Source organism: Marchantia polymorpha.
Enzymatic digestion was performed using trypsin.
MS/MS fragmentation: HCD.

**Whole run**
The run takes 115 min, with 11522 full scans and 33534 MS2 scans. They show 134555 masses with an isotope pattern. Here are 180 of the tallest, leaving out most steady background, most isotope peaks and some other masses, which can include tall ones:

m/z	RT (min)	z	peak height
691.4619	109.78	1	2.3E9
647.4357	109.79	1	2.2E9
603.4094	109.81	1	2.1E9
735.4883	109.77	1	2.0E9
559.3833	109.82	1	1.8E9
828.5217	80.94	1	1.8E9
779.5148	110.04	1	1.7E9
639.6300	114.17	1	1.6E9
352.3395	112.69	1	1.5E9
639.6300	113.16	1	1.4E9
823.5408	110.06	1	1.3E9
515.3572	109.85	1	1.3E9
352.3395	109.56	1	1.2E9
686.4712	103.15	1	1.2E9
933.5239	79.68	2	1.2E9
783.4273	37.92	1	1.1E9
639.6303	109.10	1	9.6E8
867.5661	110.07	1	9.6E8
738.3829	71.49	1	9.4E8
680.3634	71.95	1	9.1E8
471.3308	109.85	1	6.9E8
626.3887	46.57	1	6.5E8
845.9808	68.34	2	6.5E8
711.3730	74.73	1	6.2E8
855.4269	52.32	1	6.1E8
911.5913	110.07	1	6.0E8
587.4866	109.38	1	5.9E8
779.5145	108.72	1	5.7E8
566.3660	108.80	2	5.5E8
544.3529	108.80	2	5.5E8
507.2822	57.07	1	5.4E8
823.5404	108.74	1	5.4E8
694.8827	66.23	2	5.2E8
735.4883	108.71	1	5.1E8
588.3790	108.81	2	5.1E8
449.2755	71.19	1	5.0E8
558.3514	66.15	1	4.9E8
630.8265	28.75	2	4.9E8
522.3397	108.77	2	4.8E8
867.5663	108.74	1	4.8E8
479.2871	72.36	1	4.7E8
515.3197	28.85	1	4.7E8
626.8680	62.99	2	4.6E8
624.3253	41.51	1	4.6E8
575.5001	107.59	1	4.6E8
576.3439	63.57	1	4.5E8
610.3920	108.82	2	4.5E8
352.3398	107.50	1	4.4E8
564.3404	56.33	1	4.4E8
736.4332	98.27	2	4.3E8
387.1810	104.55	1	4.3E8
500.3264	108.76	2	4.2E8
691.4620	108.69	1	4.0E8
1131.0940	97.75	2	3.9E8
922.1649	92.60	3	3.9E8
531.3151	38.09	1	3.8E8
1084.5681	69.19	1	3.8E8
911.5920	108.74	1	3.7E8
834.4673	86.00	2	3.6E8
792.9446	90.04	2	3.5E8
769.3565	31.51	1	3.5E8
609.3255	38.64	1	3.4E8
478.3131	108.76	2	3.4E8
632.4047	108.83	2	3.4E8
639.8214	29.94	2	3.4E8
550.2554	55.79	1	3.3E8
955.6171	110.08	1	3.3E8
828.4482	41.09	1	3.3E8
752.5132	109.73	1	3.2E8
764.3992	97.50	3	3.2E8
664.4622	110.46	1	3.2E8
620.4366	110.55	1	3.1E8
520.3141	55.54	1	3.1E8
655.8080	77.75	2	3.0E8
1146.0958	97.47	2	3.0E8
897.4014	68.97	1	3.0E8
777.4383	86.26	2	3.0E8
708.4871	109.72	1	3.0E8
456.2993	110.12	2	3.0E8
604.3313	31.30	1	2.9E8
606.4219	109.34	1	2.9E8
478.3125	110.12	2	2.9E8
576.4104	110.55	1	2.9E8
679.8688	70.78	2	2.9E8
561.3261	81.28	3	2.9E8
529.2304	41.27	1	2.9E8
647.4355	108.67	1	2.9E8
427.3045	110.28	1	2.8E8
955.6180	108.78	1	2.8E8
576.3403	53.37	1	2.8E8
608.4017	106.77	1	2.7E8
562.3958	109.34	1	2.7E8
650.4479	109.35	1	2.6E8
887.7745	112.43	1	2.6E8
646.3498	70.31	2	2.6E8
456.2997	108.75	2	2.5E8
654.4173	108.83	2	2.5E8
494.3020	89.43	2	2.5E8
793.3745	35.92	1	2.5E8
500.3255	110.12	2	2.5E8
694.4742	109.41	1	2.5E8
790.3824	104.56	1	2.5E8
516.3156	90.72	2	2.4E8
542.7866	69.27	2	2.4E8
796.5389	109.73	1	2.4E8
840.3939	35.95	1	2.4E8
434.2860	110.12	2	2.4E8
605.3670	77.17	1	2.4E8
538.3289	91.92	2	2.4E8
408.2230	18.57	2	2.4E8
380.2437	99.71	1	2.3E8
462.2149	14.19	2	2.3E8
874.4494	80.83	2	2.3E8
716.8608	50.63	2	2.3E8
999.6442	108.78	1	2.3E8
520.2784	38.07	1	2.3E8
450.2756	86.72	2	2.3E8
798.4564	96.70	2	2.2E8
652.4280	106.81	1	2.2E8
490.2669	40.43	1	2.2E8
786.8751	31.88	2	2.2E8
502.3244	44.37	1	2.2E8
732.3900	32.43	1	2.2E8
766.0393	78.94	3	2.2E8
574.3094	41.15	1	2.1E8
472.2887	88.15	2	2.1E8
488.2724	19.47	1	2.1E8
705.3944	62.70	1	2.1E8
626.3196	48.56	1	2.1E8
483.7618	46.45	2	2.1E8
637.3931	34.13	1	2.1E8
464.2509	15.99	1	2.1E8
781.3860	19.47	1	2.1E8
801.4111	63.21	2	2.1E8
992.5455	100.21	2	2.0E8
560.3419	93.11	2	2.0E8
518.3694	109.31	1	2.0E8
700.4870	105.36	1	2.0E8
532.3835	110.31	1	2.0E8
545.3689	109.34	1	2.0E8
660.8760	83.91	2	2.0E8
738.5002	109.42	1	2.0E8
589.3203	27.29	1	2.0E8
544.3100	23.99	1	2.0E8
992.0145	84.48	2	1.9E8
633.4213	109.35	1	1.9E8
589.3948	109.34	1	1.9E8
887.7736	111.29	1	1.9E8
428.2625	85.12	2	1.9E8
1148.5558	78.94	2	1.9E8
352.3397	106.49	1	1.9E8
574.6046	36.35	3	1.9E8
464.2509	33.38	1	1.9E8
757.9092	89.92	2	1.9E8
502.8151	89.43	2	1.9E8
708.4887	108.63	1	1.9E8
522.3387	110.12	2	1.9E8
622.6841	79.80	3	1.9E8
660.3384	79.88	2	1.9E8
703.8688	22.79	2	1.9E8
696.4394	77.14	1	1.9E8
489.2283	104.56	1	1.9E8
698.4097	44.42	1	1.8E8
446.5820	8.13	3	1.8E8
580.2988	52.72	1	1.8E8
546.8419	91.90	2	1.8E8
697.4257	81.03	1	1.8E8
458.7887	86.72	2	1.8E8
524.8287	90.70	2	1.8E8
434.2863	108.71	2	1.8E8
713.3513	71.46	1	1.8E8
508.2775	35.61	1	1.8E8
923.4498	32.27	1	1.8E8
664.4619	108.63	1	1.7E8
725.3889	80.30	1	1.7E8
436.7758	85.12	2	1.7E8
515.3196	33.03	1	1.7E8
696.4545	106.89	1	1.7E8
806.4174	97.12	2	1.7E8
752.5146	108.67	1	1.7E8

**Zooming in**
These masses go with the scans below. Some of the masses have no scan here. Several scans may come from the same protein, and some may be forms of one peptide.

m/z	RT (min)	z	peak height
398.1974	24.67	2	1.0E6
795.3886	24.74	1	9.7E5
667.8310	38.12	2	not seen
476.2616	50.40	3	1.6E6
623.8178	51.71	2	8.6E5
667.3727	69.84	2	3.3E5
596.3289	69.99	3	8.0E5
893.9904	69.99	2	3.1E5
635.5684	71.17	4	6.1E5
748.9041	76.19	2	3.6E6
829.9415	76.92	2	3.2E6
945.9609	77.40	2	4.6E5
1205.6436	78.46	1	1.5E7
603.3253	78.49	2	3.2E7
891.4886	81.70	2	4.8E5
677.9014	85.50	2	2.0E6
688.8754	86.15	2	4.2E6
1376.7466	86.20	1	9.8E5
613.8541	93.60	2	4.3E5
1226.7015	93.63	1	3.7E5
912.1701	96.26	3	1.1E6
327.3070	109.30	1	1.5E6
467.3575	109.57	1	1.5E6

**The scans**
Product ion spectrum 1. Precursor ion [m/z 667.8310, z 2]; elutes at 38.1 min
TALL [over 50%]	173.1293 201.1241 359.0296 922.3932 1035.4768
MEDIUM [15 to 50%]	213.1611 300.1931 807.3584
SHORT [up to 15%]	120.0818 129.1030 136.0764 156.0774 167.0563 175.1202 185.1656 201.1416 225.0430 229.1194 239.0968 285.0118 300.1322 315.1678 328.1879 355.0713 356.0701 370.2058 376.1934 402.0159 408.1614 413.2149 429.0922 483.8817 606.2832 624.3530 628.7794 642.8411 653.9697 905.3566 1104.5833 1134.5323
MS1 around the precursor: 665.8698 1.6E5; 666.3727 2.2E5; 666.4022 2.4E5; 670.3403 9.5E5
Explained peaks: 173.13 = a2; 175.12 = y1; 185.17 = int(LV-CO); 201.12 = b2; 213.16 = int(LV); 229.12 = int(LD); 300.19 = b3; 328.19 = int(VLD); 376.19 = y4; 606.28 = y6; 807.36 = y8; 905.36 = y9-NH3; 922.39 = y9; 1035.48 = y10; 1134.53 = y11
Proposed peptide: SLVLDSNTEGGSR - firm

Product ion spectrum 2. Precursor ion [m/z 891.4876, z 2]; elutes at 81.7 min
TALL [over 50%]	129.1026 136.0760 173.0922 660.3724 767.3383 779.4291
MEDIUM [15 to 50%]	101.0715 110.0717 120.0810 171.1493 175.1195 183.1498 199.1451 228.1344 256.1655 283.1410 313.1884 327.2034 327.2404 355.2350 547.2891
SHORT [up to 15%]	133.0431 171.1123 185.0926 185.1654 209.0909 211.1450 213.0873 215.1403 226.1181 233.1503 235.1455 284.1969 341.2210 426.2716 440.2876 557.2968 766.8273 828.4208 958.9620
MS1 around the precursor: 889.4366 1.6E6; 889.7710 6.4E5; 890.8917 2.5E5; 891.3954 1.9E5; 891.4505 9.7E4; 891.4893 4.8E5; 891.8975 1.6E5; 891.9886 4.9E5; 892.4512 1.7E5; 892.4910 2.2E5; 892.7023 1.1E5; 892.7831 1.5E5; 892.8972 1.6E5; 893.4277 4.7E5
Explained peaks: 136.08 = imm Y; 171.15 = a2; 199.15 = b2; 215.14 = y2-H2O; 228.13 = int(GVA); 233.15 = y2; 256.17 = b3; 284.20 = int(VAL); 313.19 = int(PSK); 327.20 = int(VGVA); 327.24 = a4; 341.22 = int(GVAL); 355.24 = b4; 426.27 = b5; 547.29 = int(PSKYA); 660.37 = int(PSKYAL); 779.43 = y7
Proposed peptide: VVGVALDYSVPSKYALT - good

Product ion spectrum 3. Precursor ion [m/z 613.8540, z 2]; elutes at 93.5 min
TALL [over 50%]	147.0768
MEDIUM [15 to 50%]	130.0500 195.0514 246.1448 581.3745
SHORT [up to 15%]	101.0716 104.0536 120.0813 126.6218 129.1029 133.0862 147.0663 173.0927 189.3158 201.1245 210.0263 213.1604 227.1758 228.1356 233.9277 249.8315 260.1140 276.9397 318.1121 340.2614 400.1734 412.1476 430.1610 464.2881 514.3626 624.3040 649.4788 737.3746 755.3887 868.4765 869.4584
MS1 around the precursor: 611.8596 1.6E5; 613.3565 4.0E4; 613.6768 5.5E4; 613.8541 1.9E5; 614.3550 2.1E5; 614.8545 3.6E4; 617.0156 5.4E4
Explained peaks: 101.07 = imm Q; 130.05 = y1-NH3; 147.08 = y1; 213.16 = int(VL); 227.18 = int(LL); 228.14 = y2-H2O; 246.14 = y2; 340.26 = int(LLL); 412.15 = b4-H2O; 430.16 = b4; 624.30 = b6-H2O; 737.37 = b7-H2O; 755.39 = b7; 868.48 = b8
Proposed peptide: EGDQVLLLIVQ - firm

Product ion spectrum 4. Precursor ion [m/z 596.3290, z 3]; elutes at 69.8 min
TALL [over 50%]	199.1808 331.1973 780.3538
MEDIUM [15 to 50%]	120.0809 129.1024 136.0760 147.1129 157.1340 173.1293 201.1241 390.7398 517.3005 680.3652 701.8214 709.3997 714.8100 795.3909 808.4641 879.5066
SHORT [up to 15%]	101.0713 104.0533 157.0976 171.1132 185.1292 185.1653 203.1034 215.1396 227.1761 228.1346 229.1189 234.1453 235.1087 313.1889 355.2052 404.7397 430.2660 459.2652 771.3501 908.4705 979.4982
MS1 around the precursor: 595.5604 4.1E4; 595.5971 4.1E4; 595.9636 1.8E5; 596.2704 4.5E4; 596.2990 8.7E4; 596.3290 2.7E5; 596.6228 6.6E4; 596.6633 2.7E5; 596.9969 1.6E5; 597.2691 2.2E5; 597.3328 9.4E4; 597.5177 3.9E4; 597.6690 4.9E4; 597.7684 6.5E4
Explained peaks: 129.10 = y1-H2O; 136.08 = imm Y; 147.11 = y1; 157.10 = y3-H2O 2+; 157.13 = int(AL-CO); 171.11 = int(VA); 185.13 = int(AL); 201.12 = int(LD-CO); 228.13 = int(GVA); 229.12 = int(LD); 234.15 = y2; 313.19 = y3-H2O; 331.20 = y3; 355.21 = b7 2+; 404.74 = b8 2+; 430.27 = y4; 517.30 = y5; 680.37 = y6; 709.40 = b7; 795.39 = y7; 808.46 = b8; 879.51 = b9; 908.47 = y8; 979.50 = y9
Proposed peptide: APERVVGVALDYSVPSK - firm

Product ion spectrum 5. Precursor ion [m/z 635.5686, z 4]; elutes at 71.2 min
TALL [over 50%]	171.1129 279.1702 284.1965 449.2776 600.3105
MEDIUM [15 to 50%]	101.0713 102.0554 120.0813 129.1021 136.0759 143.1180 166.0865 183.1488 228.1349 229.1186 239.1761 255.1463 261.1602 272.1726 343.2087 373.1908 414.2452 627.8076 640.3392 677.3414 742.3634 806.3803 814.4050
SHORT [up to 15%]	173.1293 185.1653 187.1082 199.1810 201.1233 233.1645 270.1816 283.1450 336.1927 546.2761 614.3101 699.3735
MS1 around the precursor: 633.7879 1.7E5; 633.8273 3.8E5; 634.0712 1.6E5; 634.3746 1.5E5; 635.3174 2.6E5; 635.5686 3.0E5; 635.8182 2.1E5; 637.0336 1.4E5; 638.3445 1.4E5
Explained peaks: 101.07 = imm Q; 102.06 = imm E; 136.08 = imm Y; 228.13 = b2; 255.15 = y2-NH3; 272.17 = y2; 343.21 = y3; 414.25 = y4; 546.28 = b10 2+; 600.31 = y6; 627.81 = b11 2+; 677.34 = b12 2+; 699.37 = y7; 806.38 = b14 2+; 814.41 = y8
Proposed peptide: VQKHPDADSLYVEEIDVGEAAPR at M+1 - firm

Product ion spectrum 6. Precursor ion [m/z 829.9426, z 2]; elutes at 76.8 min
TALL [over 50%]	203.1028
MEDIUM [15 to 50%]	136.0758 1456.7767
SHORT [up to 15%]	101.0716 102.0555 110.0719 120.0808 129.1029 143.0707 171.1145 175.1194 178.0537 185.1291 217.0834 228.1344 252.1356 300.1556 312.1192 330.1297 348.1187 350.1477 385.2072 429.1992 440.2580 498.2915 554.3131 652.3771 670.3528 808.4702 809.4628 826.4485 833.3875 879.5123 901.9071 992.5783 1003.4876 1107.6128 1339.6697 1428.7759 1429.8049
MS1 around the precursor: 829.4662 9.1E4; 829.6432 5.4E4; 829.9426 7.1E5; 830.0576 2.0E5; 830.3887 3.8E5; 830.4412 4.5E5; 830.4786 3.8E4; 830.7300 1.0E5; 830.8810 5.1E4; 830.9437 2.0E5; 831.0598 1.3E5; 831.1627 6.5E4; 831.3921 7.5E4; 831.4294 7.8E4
Against scan 4, this peptide measures about 128.09 Da lighter. Recurring here: scan 4's b8 and b9. Shifted by that mass: scan 4's y3 to 203.10 (y2 here).
Explained peaks: 102.06 = imm E; 136.08 = imm Y; 171.11 = int(VA); 185.13 = int(AL); 203.10 = y2; 228.13 = int(GVA); 300.16 = int(ALD); 440.26 = b9 2+; 554.31 = b11 2+; 652.38 = b6; 670.35 = b13-H2O 2+; 808.47 = b8; 879.51 = b9; 992.58 = b10; 1107.61 = b11; 1456.78 = b14
Proposed peptide: APERVVGVALDYSVPS - good

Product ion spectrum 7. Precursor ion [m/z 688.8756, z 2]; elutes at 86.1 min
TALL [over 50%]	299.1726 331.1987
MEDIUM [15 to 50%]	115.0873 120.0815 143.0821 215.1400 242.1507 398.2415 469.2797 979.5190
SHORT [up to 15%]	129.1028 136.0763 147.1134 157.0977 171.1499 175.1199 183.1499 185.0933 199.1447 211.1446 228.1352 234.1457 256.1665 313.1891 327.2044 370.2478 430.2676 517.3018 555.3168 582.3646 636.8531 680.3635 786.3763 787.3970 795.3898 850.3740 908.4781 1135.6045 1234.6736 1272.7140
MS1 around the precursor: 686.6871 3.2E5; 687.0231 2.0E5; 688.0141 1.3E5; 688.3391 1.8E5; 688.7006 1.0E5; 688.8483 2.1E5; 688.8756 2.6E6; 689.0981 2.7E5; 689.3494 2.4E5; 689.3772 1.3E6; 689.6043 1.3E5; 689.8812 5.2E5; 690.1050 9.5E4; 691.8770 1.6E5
Relative to scan 4, this peptide measures about 410.23 Da lighter. Recurring here: that scan's y2, y3, y4, y5, y6, y7, y8 and y9. Shifted by that mass: that scan's b7 to 299.17 (b3 here), b8 to 398.24 (b4 here), b9 to 469.28 (b5 here).
Explained peaks: 115.09 = a1; 129.10 = y1-H2O; 136.08 = imm Y; 143.08 = b1; 147.11 = y1; 157.10 = int(VG); 185.09 = int(PS); 228.14 = int(GVA); 234.15 = y2; 242.15 = b2; 256.17 = int(VGV); 299.17 = b3; 313.19 = y3-H2O; 327.20 = int(VGVA); 331.20 = y3; 370.25 = a4; 398.24 = b4; 430.27 = y4; 469.28 = b5; 517.30 = y5; 582.36 = b6; 680.36 = y6; 795.39 = y7; 908.48 = y8; 979.52 = y9; 1135.60 = y11; 1234.67 = y12
Proposed peptide: (carb)-VVGVALDYSVPSK - good

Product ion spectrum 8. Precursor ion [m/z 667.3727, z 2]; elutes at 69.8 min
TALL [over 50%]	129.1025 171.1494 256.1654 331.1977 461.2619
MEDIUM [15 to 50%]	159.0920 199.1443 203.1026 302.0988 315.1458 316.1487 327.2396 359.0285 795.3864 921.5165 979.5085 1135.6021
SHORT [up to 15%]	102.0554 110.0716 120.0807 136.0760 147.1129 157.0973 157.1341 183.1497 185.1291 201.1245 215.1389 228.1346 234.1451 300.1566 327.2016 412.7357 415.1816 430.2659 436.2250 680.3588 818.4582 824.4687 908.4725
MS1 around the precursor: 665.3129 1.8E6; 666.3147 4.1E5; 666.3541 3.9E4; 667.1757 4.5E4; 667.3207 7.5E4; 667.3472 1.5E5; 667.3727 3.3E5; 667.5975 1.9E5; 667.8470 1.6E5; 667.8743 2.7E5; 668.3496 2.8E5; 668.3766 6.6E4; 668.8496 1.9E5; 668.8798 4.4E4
Against scan 7, the neutral mass is about 43.01 Da lighter. Recurring here: that scan's y2, y3, y4, y6, y7, y8, y9 and y11. Moved by the same mass: scan 7's b2 to 199.14, b3 to 256.17.
Explained peaks: 129.10 = y1-H2O; 136.08 = imm Y; 147.11 = y1; 157.10 = int(VG); 157.13 = int(AL-CO); 171.15 = a2; 185.13 = int(AL); 199.14 = b2; 228.13 = int(GVA); 234.15 = y2; 256.17 = b3; 300.16 = int(ALD); 327.20 = int(VGVA); 331.20 = y3; 430.27 = y4; 680.36 = y6; 795.39 = y7; 908.47 = y8; 979.51 = y9; 1135.60 = y11
Proposed peptide: VVGVALDYSVPSK - firm

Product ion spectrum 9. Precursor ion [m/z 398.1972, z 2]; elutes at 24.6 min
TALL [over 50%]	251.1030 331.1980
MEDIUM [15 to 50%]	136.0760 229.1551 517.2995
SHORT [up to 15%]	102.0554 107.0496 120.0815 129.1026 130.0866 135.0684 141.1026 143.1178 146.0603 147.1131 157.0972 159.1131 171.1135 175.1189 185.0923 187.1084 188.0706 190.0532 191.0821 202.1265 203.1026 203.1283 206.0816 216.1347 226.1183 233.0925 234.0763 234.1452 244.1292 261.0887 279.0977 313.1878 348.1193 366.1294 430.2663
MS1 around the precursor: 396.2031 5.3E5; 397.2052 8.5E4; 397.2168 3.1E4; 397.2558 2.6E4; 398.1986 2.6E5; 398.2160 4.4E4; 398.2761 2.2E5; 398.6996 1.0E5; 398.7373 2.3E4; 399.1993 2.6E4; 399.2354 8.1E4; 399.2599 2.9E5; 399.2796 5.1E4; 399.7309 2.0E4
Relative to scan 8, the neutral mass is about 538.35 Da lighter. Recurring here: that scan's y1, y2, y3 and y4.
Explained peaks: 129.10 = y1-H2O; 130.09 = y1-NH3; 136.08 = imm Y; 147.11 = y1; 157.10 = int(PS-CO); 159.11 = int(SV-CO); 185.09 = int(PS); 187.11 = int(SV); 216.13 = y2-H2O; 234.15 = y2; 251.10 = a2; 261.09 = b2-H2O; 279.10 = b2; 313.19 = y3-H2O; 331.20 = y3; 348.12 = b3-H2O; 366.13 = b3; 430.27 = y4; 517.30 = y5
Proposed peptide: DYSVPSK - firm

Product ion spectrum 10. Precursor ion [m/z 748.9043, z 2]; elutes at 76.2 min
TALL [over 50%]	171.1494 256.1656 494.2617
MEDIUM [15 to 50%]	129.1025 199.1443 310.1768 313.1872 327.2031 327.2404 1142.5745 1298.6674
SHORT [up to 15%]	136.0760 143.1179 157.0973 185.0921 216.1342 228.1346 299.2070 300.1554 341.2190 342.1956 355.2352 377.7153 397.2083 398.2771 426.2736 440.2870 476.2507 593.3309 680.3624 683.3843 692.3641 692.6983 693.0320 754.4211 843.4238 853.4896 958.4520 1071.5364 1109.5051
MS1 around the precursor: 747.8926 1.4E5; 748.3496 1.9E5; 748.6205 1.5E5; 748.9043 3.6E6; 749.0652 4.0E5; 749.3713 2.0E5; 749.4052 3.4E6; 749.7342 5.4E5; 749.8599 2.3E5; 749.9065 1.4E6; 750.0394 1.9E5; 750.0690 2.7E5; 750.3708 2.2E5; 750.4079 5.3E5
Relative to scan 8, the neutral mass is about 163.06 Da heavier. Shared peaks include that scan's b2 and b3. Moved by the same mass: that scan's y1 to 310.18 (y2 here), y2 to 397.21 (y3 here), y3 to 494.26 (y4 here), y4 to 593.33 (y5 here), y6 to 843.42 (y7 here).
Explained peaks: 129.10 = int(VG-CO); 136.08 = imm Y; 157.10 = int(VG); 171.15 = a2; 185.09 = int(PS); 199.14 = b2; 216.13 = int(SK); 228.13 = int(GVA); 256.17 = b3; 300.16 = int(ALD); 310.18 = y2; 313.19 = int(PSK); 327.20 = int(VGVA); 327.24 = a4; 341.22 = int(GVAL); 355.24 = b4; 397.21 = y3; 398.28 = a5; 426.27 = b5; 476.25 = y4-H2O; 494.26 = y4; 593.33 = y5; 680.36 = y6; 843.42 = y7; 958.45 = y8; 1071.54 = y9; 1142.57 = y10; 1298.67 = y12
Proposed peptide: VVGVALDYSVPSKY - firm

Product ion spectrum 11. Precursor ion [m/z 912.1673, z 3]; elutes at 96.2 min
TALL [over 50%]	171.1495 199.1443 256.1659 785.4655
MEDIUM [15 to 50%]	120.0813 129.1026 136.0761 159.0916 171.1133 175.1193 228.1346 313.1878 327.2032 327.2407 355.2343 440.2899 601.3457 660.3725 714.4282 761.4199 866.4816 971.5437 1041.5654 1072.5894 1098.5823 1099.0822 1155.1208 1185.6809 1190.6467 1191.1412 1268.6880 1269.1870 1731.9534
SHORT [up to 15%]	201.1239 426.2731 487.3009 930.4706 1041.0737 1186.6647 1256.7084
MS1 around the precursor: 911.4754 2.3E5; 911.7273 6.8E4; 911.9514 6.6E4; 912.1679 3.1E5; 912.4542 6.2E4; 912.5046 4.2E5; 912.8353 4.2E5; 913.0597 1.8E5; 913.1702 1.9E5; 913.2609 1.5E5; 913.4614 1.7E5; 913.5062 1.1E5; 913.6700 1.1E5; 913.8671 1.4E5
Compared with scan 2, the neutral mass is about 952.52 Da heavier. Shared peaks include scan 2's b2, b3, b4 and b5. Moved by the same mass: that scan's y2 to 1185.68 (y10 here), y7 to 1731.95 (y15 here).
Explained peaks: 136.08 = imm Y; 159.09 = imm W; 171.11 = int(VA); 171.15 = a2; 175.12 = y1; 199.14 = b2; 228.13 = int(LN); 256.17 = b3; 313.19 = int(PSK); 327.20 = int(VGVA); 327.24 = a4; 355.23 = b4; 426.27 = b5; 487.30 = y4; 601.35 = y5; 660.37 = int(PSKYAL); 714.43 = y6; 785.47 = y7; 866.48 = y15 2+; 971.54 = y8; 1041.07 = y18 2+; 1072.59 = y9; 1098.58 = y19 2+; 1099.08 = y19 2+ isotope; 1155.12 = y20 2+; 1185.68 = y10; 1190.65 = y21 2+; 1191.14 = y21 2+ isotope; 1256.71 = y11; 1268.69 = y23 2+; 1269.19 = y23 2+ isotope; 1731.95 = y15
Proposed peptide: VVGVALDYSVPSKYALTWALNNVVR - firm

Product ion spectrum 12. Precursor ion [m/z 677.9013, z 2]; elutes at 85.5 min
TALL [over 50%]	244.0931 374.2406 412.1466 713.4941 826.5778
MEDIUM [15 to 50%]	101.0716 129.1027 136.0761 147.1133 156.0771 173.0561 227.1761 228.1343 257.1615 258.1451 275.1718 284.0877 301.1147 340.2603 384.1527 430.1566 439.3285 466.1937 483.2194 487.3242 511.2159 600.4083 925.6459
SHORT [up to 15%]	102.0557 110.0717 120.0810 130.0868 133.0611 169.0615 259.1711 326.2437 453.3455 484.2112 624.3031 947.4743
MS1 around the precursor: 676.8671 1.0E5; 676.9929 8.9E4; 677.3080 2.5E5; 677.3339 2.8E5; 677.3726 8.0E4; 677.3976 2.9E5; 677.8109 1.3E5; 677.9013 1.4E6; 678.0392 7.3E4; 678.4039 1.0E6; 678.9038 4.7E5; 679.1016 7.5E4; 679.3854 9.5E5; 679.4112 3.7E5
Relative to scan 3, the neutral mass is about 128.09 Da heavier. Shared peaks include that scan's b4. Moved by the same mass: that scan's y1 to 275.17 (y2 here), y2 to 374.24 (y3 here).
Explained peaks: 101.07 = imm Q; 102.06 = a1; 129.10 = y1-H2O; 130.09 = y1-NH3; 147.11 = y1; 169.06 = b2-H2O; 173.06 = int(GD); 227.18 = int(LL); 228.13 = int(QV); 244.09 = int(DQ); 257.16 = y2-H2O; 258.15 = y2-NH3; 275.17 = y2; 284.09 = b3-H2O; 301.11 = int(GDQ); 326.24 = int(VLL); 340.26 = int(LLL); 374.24 = y3; 412.15 = b4-H2O; 430.16 = b4; 439.33 = int(VLLL); 453.35 = int(LLLI); 487.32 = y4; 511.22 = b5-H2O; 600.41 = y5; 624.30 = b6-H2O; 713.49 = y6; 826.58 = y7; 925.65 = y8
Proposed peptide: EGDQVLLLIVQK - firm

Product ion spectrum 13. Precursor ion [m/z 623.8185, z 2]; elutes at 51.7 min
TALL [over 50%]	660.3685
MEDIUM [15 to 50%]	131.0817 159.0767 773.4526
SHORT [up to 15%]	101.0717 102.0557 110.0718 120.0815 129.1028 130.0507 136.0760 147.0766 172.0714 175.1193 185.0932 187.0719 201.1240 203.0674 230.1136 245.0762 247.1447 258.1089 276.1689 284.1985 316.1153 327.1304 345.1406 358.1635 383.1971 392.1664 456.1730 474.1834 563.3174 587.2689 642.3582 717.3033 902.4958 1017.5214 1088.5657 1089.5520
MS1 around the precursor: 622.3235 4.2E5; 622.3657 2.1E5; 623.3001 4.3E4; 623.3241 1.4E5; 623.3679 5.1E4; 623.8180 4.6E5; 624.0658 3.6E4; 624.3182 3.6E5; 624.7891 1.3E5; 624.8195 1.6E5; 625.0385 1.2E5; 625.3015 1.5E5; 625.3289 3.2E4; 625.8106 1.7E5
Explained peaks: 102.06 = imm E; 131.08 = a2; 159.08 = b2; 175.12 = y1; 185.09 = int(PS); 187.07 = int(AD); 201.12 = int(SI); 230.11 = b3; 245.08 = int(DE); 258.11 = int(AAD); 276.17 = y2; 316.12 = int(ADE); 327.13 = b4-H2O; 345.14 = b4; 358.16 = int(DEL); 456.17 = b5-H2O; 474.18 = b5; 563.32 = y5; 587.27 = b6; 642.36 = y6-H2O; 660.37 = y6; 773.45 = y7; 902.50 = y8; 1017.52 = y9; 1088.57 = y10
Proposed peptide: SAADELPSSITR - firm

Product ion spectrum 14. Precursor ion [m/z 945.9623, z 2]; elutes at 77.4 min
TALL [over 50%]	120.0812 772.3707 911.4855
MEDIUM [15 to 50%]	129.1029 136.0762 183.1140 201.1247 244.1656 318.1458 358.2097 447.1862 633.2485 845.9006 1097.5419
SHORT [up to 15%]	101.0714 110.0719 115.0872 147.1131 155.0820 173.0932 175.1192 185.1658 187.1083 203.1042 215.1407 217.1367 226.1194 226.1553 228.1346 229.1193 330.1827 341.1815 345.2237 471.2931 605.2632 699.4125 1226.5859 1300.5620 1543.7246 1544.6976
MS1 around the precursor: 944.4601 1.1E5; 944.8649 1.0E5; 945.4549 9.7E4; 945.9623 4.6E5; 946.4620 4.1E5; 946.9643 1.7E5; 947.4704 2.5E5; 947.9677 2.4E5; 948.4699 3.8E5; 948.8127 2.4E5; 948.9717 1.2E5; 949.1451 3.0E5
Explained peaks: 120.08 = imm F; 129.10 = y1-H2O; 136.08 = imm Y; 147.11 = y1; 155.08 = int(PG); 183.11 = b2-H2O; 201.12 = b2; 226.16 = y2-H2O; 228.13 = int(LN); 229.12 = int(EV); 244.17 = y2; 318.15 = int(PGY); 330.18 = b3-H2O; 341.18 = y3-NH3; 358.21 = y3; 447.19 = int(PGYE); 471.29 = y4; 633.25 = int(PGYEGE); 699.41 = y6; 772.37 = y14 2+; 845.90 = y15 2+; 911.49 = y8; 1097.54 = y10; 1226.59 = y11; 1543.72 = y14
Proposed peptide: VTFPGYEGEPDEVLNPK - firm

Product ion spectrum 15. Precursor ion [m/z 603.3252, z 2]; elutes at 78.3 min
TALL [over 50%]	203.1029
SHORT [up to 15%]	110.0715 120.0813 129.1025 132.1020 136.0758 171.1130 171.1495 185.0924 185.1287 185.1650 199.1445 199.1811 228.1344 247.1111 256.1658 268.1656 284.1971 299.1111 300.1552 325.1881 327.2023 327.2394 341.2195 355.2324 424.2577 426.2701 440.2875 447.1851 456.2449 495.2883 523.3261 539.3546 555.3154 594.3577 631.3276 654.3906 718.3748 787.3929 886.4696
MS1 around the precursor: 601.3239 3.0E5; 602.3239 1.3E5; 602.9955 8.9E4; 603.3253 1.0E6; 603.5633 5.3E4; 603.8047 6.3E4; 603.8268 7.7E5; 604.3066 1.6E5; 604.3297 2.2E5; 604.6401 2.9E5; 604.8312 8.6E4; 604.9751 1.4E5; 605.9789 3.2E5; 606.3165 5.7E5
Relative to scan 8, this peptide measures about 128.10 Da lighter. Shared peaks include scan 8's b2 and b3. Moved by the same mass: scan 8's y3 to 203.10 (y2 here).
Explained peaks: 136.08 = imm Y; 171.11 = int(VA); 171.15 = a2; 185.09 = y2-H2O; 185.13 = int(AL); 199.14 = b2; 203.10 = y2; 228.13 = int(GVA); 256.17 = b3; 284.20 = int(VAL); 300.16 = int(ALD); 327.20 = int(VGVA); 327.24 = a4; 341.22 = int(GVAL); 355.23 = b4; 426.27 = b5; 539.35 = b6; 654.39 = b7; 886.47 = b9-H2O
Proposed peptide: VVGVALDYSVPS - firm

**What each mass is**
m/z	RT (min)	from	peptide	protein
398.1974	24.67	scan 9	DYSVPSK	UspA domain-containing protein (A0A176W1T9)
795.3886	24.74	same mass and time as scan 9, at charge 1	DYSVPSK	UspA domain-containing protein (A0A176W1T9)
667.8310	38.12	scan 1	SLVLDSNTEGGSR	methionine--tRNA ligase (A0AAF6BU74)
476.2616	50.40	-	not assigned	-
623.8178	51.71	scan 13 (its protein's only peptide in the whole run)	SAADELPSSITR	non-specific serine/threonine protein kinase (A0A176WDR0) (rests on one peptide)
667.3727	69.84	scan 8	VVGVALDYSVPSK	UspA domain-containing protein (A0A176W1T9)
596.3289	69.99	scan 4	APERVVGVALDYSVPSK	UspA domain-containing protein (A0A176W1T9)
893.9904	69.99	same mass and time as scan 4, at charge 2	APERVVGVALDYSVPSK	UspA domain-containing protein (A0A176W1T9)
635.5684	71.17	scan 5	VQKHPDADSLYVEEIDVGEAAPR at M+1	methionine--tRNA ligase (A0AAF6BU74)
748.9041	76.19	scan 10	VVGVALDYSVPSKY	UspA domain-containing protein (A0A176W1T9)
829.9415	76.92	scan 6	APERVVGVALDYSVPS	UspA domain-containing protein (A0A176W1T9)
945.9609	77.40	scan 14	VTFPGYEGEPDEVLNPK	methionine--tRNA ligase (A0AAF6BU74)
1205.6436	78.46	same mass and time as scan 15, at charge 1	VVGVALDYSVPS	UspA domain-containing protein (A0A176W1T9)
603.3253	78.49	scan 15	VVGVALDYSVPS	UspA domain-containing protein (A0A176W1T9)
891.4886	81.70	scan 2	VVGVALDYSVPSKYALT	UspA domain-containing protein (A0A176W1T9)
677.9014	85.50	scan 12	EGDQVLLLIVQK	UspA domain-containing protein (A0A176W1T9)
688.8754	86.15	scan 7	(carb)-VVGVALDYSVPSK	UspA domain-containing protein (A0A176W1T9)
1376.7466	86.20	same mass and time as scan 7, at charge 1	(carb)-VVGVALDYSVPSK	UspA domain-containing protein (A0A176W1T9)
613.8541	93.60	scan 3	EGDQVLLLIVQ	UspA domain-containing protein (A0A176W1T9)
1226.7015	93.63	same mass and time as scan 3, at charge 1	EGDQVLLLIVQ	UspA domain-containing protein (A0A176W1T9)
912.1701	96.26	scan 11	VVGVALDYSVPSKYALTWALNNVVR	UspA domain-containing protein (A0A176W1T9)
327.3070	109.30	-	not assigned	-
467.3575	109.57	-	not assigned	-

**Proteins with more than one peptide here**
- Scans 1, 5 and 14: 3 peptides of methionine--tRNA ligase (Mp_6g20530, A0AAF6BU74). These scans cover residues 10-22, 677-699 and 765-781 of its 825 residues.
- Scans 2, 3, 4, 6, 7, 8, 9, 10, 11, 12 and 15: 10 peptides of UspA domain-containing protein (AXG93_3817s1360, A0A176W1T9). These scans cover residues 151-191 of its 313 residues.